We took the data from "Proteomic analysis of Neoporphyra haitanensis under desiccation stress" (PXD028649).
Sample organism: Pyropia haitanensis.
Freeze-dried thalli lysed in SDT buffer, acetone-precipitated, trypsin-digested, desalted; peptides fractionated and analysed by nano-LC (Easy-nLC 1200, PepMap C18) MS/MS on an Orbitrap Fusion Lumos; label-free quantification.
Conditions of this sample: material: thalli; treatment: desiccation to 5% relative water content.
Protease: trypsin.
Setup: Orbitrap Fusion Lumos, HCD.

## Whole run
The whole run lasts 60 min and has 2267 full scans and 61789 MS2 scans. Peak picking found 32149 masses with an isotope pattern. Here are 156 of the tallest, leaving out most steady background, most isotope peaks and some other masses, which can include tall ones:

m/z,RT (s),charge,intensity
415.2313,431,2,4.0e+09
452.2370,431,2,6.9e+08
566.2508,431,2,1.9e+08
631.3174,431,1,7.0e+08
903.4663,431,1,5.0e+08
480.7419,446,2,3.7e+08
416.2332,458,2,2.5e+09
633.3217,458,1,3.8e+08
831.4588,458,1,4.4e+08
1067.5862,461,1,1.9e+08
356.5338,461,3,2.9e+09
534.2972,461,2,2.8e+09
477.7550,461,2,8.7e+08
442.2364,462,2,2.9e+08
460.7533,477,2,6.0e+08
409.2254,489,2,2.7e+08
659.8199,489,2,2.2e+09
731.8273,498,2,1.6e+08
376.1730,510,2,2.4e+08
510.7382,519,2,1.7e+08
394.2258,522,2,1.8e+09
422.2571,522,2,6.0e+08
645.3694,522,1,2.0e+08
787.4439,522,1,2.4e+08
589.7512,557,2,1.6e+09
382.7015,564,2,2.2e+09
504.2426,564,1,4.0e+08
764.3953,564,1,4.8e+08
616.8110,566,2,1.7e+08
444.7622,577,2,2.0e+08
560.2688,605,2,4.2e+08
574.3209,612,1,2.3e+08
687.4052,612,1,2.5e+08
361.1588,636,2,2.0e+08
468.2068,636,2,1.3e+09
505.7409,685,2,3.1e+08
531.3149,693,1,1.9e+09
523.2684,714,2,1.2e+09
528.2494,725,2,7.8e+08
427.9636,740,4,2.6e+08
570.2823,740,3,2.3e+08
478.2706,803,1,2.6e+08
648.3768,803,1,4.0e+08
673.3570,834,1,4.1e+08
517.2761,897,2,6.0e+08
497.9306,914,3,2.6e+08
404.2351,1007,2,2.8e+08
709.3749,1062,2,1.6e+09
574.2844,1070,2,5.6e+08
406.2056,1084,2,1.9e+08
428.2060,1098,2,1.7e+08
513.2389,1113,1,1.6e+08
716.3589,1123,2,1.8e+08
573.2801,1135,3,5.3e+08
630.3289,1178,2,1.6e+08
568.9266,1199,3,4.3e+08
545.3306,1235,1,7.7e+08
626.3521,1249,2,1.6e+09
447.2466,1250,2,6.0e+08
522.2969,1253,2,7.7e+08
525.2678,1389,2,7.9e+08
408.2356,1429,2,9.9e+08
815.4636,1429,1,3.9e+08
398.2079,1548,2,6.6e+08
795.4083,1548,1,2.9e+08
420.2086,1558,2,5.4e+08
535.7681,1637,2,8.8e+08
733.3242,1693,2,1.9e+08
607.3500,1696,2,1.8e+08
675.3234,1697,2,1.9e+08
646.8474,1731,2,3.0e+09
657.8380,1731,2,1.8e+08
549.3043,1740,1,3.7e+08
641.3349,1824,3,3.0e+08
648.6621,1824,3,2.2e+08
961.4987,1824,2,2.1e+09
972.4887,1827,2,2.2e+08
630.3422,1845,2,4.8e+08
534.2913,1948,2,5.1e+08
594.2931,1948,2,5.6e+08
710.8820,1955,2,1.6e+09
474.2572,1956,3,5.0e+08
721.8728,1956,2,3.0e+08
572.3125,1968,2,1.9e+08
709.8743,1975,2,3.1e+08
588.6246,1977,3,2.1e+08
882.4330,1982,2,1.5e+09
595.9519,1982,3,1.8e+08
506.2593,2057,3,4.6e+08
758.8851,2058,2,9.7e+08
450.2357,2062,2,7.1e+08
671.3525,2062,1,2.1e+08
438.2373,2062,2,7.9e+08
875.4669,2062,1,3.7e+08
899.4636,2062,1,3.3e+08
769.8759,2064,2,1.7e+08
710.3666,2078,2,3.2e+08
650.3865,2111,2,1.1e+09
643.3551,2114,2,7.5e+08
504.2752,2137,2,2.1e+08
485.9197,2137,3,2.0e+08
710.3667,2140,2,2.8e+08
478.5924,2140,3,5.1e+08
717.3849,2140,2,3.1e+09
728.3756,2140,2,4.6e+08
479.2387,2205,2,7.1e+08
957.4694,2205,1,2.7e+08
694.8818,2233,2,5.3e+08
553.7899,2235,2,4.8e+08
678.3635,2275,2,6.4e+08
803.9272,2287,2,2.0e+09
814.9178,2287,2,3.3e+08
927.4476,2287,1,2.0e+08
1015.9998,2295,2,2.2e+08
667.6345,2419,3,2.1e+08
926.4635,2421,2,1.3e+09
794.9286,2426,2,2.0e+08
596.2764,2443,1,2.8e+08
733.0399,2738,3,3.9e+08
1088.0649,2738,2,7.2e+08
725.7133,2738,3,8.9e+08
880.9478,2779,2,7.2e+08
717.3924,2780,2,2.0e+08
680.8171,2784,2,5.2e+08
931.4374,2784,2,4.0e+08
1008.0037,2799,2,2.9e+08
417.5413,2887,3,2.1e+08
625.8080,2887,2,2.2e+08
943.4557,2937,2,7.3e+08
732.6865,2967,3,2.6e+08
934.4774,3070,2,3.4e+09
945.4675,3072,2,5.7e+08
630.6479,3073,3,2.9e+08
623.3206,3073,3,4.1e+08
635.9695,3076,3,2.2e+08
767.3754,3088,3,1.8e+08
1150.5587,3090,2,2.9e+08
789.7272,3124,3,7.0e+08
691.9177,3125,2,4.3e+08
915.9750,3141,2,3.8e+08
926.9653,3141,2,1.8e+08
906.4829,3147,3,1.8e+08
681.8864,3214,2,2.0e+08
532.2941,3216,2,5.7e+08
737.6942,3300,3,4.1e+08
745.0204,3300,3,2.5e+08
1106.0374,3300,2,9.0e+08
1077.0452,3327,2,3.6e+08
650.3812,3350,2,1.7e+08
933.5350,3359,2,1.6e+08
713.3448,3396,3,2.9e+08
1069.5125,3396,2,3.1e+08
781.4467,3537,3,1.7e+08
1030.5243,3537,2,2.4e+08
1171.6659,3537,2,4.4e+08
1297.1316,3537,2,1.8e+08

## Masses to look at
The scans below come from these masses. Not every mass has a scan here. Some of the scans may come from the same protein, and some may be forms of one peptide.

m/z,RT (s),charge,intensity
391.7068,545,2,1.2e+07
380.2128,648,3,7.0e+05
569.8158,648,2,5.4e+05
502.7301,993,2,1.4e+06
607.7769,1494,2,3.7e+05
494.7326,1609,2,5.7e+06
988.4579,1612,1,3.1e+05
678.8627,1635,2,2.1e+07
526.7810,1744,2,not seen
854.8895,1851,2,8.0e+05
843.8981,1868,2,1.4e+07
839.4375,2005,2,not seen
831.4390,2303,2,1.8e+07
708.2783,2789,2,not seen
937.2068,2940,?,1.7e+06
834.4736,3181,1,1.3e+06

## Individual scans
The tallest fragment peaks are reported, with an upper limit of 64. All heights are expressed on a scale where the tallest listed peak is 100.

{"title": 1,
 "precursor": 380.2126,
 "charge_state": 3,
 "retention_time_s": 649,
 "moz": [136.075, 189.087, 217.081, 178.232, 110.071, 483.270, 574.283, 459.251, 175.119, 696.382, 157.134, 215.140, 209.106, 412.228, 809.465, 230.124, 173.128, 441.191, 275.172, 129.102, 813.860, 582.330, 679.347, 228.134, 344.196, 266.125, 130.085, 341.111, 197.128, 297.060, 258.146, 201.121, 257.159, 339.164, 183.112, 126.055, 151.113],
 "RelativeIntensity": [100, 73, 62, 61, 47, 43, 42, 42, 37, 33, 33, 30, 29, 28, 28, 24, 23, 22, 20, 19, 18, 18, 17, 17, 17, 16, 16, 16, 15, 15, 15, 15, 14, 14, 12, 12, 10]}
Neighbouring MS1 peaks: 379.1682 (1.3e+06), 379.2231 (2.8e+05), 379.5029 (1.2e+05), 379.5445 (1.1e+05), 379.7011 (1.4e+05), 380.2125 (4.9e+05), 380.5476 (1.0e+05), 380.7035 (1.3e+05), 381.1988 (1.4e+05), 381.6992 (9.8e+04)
Peptide call: ISELNVAHQK, probability 0.99
Identified fragments:
110.071 Imm-H
129.102 y1-H2O
130.085 y1-NH3
173.128 a2
183.112 b2-H2O
201.121 b2
257.159 y2-H2O
258.146 y2-NH3
275.172 y2
412.228 y3
483.270 y4
582.330 y5
679.347 y6-NH3
696.382 y6
809.465 y7

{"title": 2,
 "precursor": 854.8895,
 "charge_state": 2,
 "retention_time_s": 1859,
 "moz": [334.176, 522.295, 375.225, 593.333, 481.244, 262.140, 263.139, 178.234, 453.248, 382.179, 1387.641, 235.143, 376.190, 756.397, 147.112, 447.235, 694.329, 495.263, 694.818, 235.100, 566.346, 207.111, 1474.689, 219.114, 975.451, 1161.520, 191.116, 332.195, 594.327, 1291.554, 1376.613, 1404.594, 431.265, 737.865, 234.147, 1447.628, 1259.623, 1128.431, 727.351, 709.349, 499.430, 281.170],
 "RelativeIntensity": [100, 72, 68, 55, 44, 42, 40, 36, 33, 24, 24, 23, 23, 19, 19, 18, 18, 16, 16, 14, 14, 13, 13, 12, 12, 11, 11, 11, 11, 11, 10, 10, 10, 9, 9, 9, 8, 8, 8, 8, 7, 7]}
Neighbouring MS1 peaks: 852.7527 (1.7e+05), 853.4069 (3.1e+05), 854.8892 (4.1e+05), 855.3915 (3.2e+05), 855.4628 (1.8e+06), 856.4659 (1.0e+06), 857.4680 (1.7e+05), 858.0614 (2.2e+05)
Peptide call: YASPESVEENYIASK + a sodium ion in place of a proton (+21.982 Da) (site open), probability 0.40
Identified fragments:
147.112 y1
207.111 a2
234.147 y2
694.329 y12++
975.451 y8
1128.431 b10
1161.520 y10
1376.613 a12
1387.641 y12
1404.594 b12
1474.689 y13

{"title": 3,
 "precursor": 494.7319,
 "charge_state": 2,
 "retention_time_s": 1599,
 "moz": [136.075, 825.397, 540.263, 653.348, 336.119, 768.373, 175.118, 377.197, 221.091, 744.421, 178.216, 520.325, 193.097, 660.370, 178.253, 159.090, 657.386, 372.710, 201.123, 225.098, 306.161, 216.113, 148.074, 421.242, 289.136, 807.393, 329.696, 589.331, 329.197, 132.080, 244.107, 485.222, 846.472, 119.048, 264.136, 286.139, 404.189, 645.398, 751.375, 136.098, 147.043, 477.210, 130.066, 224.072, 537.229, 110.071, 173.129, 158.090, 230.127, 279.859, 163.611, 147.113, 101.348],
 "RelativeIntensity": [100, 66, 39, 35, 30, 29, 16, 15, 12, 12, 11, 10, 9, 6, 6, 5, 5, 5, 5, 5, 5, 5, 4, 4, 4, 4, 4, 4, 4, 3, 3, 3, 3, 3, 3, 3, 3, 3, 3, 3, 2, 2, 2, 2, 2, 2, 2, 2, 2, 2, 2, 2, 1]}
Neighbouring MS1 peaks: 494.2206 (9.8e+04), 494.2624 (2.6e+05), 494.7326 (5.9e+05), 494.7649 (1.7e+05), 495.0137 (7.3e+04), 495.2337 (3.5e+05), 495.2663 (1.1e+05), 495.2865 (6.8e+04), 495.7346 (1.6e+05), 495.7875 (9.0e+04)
Peptide call: YGDLYAMR, probability 0.99
Identified fragments:
136.075 Imm-Y
158.090 y1-NH3
175.118 y1
193.097 a2
221.091 b2
286.139 GDL internal
289.136 y2-NH3
306.161 y2
336.119 b3
377.197 y3
404.189 y7-H2O++
540.263 y4
653.348 y5
768.373 y6
807.393 y7-H2O
825.397 y7

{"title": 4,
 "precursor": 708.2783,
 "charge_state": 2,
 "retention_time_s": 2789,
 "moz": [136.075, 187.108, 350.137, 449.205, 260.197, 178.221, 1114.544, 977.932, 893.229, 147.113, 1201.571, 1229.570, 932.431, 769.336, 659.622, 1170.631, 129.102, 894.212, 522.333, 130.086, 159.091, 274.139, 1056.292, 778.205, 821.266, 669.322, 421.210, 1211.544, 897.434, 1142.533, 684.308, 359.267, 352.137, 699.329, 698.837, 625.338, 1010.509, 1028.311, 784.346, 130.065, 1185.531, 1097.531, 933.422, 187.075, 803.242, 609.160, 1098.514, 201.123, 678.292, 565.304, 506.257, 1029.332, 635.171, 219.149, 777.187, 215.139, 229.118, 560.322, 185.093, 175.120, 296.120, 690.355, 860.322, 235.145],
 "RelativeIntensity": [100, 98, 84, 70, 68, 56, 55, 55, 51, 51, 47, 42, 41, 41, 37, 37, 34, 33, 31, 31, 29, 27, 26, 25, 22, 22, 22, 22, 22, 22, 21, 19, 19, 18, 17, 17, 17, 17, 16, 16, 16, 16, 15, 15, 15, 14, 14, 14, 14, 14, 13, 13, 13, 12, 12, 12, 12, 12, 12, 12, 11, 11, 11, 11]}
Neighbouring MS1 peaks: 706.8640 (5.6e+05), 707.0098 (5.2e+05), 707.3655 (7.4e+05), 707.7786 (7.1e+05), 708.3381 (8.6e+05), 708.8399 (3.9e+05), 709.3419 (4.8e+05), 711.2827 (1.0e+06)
Peptide call: none found

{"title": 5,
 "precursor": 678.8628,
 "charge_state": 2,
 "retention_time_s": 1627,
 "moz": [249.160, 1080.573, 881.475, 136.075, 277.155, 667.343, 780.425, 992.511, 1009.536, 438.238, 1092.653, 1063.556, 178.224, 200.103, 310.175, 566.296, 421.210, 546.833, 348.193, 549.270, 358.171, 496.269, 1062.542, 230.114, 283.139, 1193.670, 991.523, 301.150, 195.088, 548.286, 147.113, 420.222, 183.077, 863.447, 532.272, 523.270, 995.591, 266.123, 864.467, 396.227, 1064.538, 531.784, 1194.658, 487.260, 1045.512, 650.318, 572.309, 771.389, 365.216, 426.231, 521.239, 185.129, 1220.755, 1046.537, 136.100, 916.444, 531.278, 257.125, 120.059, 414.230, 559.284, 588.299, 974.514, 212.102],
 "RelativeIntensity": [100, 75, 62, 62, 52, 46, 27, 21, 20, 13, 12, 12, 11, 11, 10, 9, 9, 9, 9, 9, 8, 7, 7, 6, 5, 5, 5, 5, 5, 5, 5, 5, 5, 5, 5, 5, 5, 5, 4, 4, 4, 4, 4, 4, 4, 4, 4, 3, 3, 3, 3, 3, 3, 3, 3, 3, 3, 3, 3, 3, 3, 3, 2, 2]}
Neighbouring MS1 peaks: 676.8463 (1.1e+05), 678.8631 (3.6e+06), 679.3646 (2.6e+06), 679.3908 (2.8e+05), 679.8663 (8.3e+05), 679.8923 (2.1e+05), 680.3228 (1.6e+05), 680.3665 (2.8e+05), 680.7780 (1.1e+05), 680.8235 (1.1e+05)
Peptide call: YLAQTITQQYK, probability 0.99
Identified fragments:
136.075 Imm-Y
147.113 y1
185.129 LA internal
200.103 AQ internal
212.102 QT-H2O internal
230.114 QT internal
249.160 a2
257.125 QQ internal
277.155 b2
283.139 AQT-H2O internal
301.150 AQT internal
310.175 y2
348.193 b3
358.171 TQQ internal
420.222 y3-H2O
421.210 y3-NH3
438.238 y3
496.269 y8-H2O++
521.239 TQQY internal
531.784 y9-H2O++
532.272 y9-NH3++
548.286 y4-H2O
549.270 y4-NH3
559.284 b5-H2O
566.296 y4
650.318 y5-NH3
667.343 y5
780.425 y6
881.475 y7
991.523 y8-H2O
992.511 y8-NH3
1009.536 y8
1080.573 y9

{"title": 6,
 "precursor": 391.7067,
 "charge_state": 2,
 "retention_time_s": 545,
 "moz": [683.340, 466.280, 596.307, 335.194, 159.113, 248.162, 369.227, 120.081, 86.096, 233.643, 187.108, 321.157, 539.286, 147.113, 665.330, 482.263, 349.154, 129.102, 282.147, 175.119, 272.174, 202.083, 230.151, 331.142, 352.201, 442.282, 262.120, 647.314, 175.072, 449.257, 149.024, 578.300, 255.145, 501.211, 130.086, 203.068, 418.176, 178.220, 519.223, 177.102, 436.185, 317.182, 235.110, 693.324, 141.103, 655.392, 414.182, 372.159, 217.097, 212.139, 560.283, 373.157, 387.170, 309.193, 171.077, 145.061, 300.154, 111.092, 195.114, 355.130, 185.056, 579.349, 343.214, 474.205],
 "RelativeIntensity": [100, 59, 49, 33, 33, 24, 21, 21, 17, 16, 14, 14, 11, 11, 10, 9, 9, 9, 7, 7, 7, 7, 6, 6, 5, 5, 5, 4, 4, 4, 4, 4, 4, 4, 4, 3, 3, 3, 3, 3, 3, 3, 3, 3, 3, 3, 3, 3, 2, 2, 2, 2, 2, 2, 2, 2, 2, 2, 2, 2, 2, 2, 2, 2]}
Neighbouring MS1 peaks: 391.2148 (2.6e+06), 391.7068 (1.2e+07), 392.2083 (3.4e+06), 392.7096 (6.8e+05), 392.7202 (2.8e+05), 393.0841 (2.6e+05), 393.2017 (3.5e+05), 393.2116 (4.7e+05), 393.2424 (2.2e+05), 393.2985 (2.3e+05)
Peptide call: VSGGFSTK, probability 0.99
Identified fragments:
120.081 Imm-F
129.102 y1-H2O
130.086 y1-NH3
145.061 SG internal
147.113 y1
159.113 a2
187.108 b2
202.083 SGG internal
217.097 FS-H2O internal
230.151 y2-H2O
235.110 FS internal
248.162 y2
262.120 GGF internal
317.182 y3-H2O
335.194 y3
349.154 SGGF internal
482.263 y4
539.286 y5
578.300 y6-H2O
596.307 y6
665.330 y7-H2O
683.340 y7

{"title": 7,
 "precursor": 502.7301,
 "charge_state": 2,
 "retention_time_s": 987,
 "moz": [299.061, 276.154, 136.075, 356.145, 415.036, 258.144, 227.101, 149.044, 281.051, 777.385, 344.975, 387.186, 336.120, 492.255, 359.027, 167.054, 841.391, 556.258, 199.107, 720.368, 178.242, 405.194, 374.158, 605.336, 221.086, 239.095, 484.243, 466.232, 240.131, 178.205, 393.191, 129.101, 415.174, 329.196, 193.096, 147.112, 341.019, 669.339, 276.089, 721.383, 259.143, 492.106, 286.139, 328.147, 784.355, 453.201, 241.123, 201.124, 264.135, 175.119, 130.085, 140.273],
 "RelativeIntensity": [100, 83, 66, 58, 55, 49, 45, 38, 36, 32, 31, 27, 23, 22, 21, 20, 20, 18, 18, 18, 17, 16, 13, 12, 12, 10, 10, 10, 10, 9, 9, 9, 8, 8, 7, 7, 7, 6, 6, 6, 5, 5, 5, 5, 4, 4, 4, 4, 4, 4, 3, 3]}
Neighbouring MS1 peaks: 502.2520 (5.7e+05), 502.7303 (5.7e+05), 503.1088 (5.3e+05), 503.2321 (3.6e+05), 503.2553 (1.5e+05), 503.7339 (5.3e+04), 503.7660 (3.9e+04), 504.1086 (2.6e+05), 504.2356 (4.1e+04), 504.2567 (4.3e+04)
Relative to scan 3, this peptide measures about 16.00 Da heavier. Recurring here: scan 3's b3 and y1. Shifted by that mass: scan 3's y3 to 393.191, y4 to 556.258, y5 to 669.339, y7 to 841.391.
Peptide call: YGDLYAM[Oxidation]R, probability 0.99
Identified fragments:
136.075 Imm-Y
175.119 y1
193.096 a2
329.196 y3-CH4SO
336.120 b3
393.191 y3
492.255 y4-CH4SO
556.258 y4
669.339 y5
720.368 y6-CH4SO
841.391 y7

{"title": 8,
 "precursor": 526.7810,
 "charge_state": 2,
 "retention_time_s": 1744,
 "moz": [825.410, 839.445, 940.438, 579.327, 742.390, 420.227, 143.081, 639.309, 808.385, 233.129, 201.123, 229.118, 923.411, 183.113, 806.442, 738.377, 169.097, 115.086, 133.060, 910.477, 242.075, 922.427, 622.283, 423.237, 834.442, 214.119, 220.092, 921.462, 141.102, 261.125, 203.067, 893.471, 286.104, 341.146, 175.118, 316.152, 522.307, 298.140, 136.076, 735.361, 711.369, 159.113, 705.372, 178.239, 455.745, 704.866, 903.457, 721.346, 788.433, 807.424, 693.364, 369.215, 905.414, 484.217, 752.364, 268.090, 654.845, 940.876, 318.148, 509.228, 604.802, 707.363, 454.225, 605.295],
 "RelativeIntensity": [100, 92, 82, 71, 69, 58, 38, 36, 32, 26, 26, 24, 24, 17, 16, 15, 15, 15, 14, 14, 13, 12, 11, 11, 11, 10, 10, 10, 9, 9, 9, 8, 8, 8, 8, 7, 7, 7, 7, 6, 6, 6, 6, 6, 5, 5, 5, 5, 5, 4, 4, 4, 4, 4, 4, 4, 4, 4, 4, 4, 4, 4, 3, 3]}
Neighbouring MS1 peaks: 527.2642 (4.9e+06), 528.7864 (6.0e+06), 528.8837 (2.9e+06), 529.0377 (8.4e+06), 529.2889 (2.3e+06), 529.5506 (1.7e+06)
Peptide call: AAAPYGVFTR, probability 0.99
Identified fragments:
115.086 a2
136.076 Imm-Y
143.081 b2
175.118 y1
214.119 b3
318.148 PYG internal
420.227 y7++
423.237 y3
455.745 y8++
522.307 y4
579.327 y5
742.390 y6
839.445 y7
910.477 y8

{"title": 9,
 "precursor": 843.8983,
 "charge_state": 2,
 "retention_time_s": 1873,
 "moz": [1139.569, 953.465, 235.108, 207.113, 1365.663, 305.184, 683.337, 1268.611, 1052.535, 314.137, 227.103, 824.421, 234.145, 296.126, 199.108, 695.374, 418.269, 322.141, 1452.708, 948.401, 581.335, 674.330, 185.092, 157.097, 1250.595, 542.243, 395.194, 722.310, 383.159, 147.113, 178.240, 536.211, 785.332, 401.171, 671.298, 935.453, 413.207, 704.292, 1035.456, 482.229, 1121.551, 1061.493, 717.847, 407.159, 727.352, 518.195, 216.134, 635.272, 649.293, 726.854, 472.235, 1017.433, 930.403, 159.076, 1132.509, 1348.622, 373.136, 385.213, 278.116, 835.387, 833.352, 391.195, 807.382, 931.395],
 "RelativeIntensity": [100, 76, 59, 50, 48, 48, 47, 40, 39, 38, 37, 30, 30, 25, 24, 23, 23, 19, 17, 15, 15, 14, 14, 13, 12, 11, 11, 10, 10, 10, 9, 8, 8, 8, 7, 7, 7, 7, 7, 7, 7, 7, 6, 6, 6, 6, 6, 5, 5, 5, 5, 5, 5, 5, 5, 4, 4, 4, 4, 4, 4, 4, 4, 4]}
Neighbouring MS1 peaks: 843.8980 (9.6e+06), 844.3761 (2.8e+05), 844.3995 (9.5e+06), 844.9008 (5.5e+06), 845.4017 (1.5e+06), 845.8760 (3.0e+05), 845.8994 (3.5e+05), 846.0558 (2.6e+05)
Peptide call: YASPESVEENYIASK, probability 0.99
Identified fragments:
147.113 y1
157.097 SP-CO internal
159.076 AS internal
185.092 SP internal
199.108 PE-CO internal
207.113 a2
216.134 y2-H2O
227.103 PE internal
234.145 y2
235.108 b2
278.116 NY internal
296.126 SPE-H2O internal
305.184 y3
314.137 SPE internal
322.141 b3
373.136 EEN internal
401.171 SPES internal
407.159 ENY internal
413.207 PESV internal
418.269 y4
581.335 y5
635.272 b6
671.298 PESVEE internal
674.330 y12-H2O++
683.337 y12++
695.374 y6
717.847 y13-H2O++
726.854 y13++
727.352 y13++ iso1
824.421 y7
835.387 p-NH3++
935.453 y8-H2O
953.465 y8
1052.535 y9
1121.551 y10-H2O
1139.569 y10
1250.595 y11-H2O
1268.611 y11
1348.622 y12-NH3
1365.663 y12
1452.708 y13

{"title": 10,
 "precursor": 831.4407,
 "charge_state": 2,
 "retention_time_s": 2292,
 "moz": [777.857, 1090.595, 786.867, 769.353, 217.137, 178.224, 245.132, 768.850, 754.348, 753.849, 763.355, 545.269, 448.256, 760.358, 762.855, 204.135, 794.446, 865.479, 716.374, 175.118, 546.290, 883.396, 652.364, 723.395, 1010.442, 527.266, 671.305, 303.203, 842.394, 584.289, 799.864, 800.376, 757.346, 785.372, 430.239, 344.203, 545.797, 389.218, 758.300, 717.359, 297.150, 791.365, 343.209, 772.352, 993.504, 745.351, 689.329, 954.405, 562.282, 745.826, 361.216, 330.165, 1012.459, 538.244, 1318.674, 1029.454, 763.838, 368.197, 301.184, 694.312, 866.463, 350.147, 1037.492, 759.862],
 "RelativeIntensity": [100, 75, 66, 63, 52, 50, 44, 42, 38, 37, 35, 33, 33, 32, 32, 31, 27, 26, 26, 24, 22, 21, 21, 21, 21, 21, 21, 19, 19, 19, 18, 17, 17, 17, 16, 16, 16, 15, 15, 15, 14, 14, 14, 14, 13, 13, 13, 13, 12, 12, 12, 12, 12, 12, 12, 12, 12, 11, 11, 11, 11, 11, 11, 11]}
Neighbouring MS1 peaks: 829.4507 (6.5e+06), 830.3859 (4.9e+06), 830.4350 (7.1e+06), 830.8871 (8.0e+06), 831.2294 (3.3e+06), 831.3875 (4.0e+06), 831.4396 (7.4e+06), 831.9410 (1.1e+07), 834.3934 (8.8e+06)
Peptide call: MLVNNPQAAASYVVGK, probability 0.99
Identified fragments:
204.135 y2
217.137 a2
245.132 b2
303.203 y3
344.203 b3
389.218 y8-NH3++
545.797 y11++
652.364 y6
723.395 y7
794.446 y8
865.479 y9
1090.595 y11
1318.674 y13

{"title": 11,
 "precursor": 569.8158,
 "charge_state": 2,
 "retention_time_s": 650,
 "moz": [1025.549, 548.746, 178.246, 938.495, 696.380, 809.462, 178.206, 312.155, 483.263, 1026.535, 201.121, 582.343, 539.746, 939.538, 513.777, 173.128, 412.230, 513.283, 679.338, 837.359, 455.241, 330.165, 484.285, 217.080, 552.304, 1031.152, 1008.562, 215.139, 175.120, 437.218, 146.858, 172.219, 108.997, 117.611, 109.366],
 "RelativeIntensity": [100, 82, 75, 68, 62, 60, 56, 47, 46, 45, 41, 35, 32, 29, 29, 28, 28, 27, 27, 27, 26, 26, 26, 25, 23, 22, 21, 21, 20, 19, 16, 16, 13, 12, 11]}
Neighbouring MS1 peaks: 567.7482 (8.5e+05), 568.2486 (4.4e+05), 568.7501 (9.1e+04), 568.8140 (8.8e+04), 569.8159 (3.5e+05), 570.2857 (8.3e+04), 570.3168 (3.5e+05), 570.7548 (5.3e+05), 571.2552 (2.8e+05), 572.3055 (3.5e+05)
Same neutral mass as scan 1, at another charge and at about the same time. Recurring here: that scan's b2, y3, y4, y5, y6 and y7.
Peptide call: ISELNVAHQK, probability 0.99
Identified fragments:
173.128 a2
201.121 b2
217.080 SE internal
312.155 b3-H2O
330.165 b3
412.230 y3
483.263 y4
582.343 y5
696.380 y6
809.462 y7
938.495 y8
1025.549 y9

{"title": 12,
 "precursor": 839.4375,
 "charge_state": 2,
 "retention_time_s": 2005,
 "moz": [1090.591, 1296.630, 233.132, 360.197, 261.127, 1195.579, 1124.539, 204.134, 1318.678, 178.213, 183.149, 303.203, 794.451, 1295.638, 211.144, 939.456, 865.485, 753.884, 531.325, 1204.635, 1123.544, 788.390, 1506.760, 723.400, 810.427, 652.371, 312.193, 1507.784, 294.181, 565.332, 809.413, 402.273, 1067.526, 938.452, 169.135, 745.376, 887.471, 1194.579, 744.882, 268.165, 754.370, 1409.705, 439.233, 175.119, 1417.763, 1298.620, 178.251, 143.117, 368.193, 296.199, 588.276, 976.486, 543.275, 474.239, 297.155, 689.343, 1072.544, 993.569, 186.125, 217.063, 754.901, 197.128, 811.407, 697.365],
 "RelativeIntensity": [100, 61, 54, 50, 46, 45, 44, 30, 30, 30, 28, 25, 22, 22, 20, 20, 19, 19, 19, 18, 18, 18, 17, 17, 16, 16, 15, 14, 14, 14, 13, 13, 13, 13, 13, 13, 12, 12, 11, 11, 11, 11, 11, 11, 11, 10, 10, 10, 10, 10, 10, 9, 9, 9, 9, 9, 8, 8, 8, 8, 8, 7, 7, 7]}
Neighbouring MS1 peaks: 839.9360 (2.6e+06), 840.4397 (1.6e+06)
Compared with scan 10, the neutral mass is about 15.99 Da heavier. Recurring here: that scan's y2, y3, y6, y7, y8, y9, y11 and y13. Shifted by that mass: scan 10's b2 to 261.127, b3 to 360.197.
Peptide call: M[Oxidation]LVNNPQAAASYVVGK, probability 0.99
Identified fragments:
186.125 y2-H2O
197.128 b2-CH4SO
204.134 y2
233.132 a2
261.127 b2
296.199 b3-CH4SO
297.155 PQA internal
303.203 y3
360.197 b3
368.193 PQAA internal
402.273 y4
439.233 PQAAA internal
474.239 b4
565.332 y5
588.276 b5
652.371 y6
723.400 y7
794.451 y8
865.485 y9
938.452 b9-NH3
1090.591 y11
1204.635 y12
1318.678 y13
1417.763 y14

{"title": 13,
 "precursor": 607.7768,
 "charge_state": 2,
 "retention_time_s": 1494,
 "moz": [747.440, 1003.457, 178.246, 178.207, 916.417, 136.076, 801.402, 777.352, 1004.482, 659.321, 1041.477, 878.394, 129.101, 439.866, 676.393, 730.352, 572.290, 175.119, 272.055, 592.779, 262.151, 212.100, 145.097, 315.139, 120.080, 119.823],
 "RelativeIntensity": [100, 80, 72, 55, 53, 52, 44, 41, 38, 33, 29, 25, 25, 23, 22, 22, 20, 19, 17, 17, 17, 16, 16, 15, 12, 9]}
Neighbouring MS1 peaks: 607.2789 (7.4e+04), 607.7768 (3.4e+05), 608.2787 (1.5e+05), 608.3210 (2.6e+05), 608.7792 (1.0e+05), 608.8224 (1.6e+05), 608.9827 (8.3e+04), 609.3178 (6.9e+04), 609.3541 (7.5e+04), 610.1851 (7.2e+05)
Peptide call: NPSDAASYFSR, probability 0.99
Identified fragments:
120.080 Imm-F
136.076 Imm-Y
175.119 y1
212.100 b2
262.151 y2
572.290 y4
659.321 y5
730.352 y6
801.402 y7
916.417 y8
1003.457 y9

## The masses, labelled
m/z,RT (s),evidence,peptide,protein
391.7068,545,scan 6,VSGGFSTK,Uncharacterized protein (A0ACC3BSD0)
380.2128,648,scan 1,ISELNVAHQK,Uncharacterized protein (A0ACC3C2N0)
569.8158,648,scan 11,ISELNVAHQK,Uncharacterized protein (A0ACC3C2N0)
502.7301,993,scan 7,YGDLYAM[Oxidation]R,Uncharacterized protein (A0ACC3BSD0)
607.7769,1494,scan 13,NPSDAASYFSR,Uncharacterized protein (A0ACC3C2N0)
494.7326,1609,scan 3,YGDLYAMR,Uncharacterized protein (A0ACC3BSD0)
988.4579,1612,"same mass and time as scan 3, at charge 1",YGDLYAMR,Uncharacterized protein (A0ACC3BSD0)
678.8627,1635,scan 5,YLAQTITQQYK,Uncharacterized protein (A0ACC3BSD0)
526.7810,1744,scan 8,AAAPYGVFTR,Uncharacterized protein (A0ACC3BSD0)
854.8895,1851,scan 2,"YASPESVEENYIASK plus a sodium ion in place of a proton (+21.982 Da), site not determined (only a guess)","Uncharacterized protein (A0ACC3BSD0), if the peptide is right"
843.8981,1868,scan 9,YASPESVEENYIASK,Uncharacterized protein (A0ACC3BSD0)
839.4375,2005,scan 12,M[Oxidation]LVNNPQAAASYVVGK,Uncharacterized protein (A0ACC3BSD0)
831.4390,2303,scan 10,MLVNNPQAAASYVVGK,Uncharacterized protein (A0ACC3BSD0)
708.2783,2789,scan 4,unknown,-
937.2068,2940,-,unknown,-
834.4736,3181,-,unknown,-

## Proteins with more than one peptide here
- Scans 1, 11 and 13: 2 peptides of Uncharacterized protein (I4F81_006933, A0ACC3C2N0, Pyropia yezoensis). These scans cover residues 38-47 and 100-110 of its 160 residues.
- Scans 3, 5, 6, 7, 8, 9, 10 and 12: 6 peptides of Uncharacterized protein (I4F81_003209, A0ACC3BSD0, Pyropia yezoensis). These scans cover residues 53-60, 74-84, 129-136, 152-167, 177-191 and 199-208 of its 280 residues. Scan 2 may belong here too.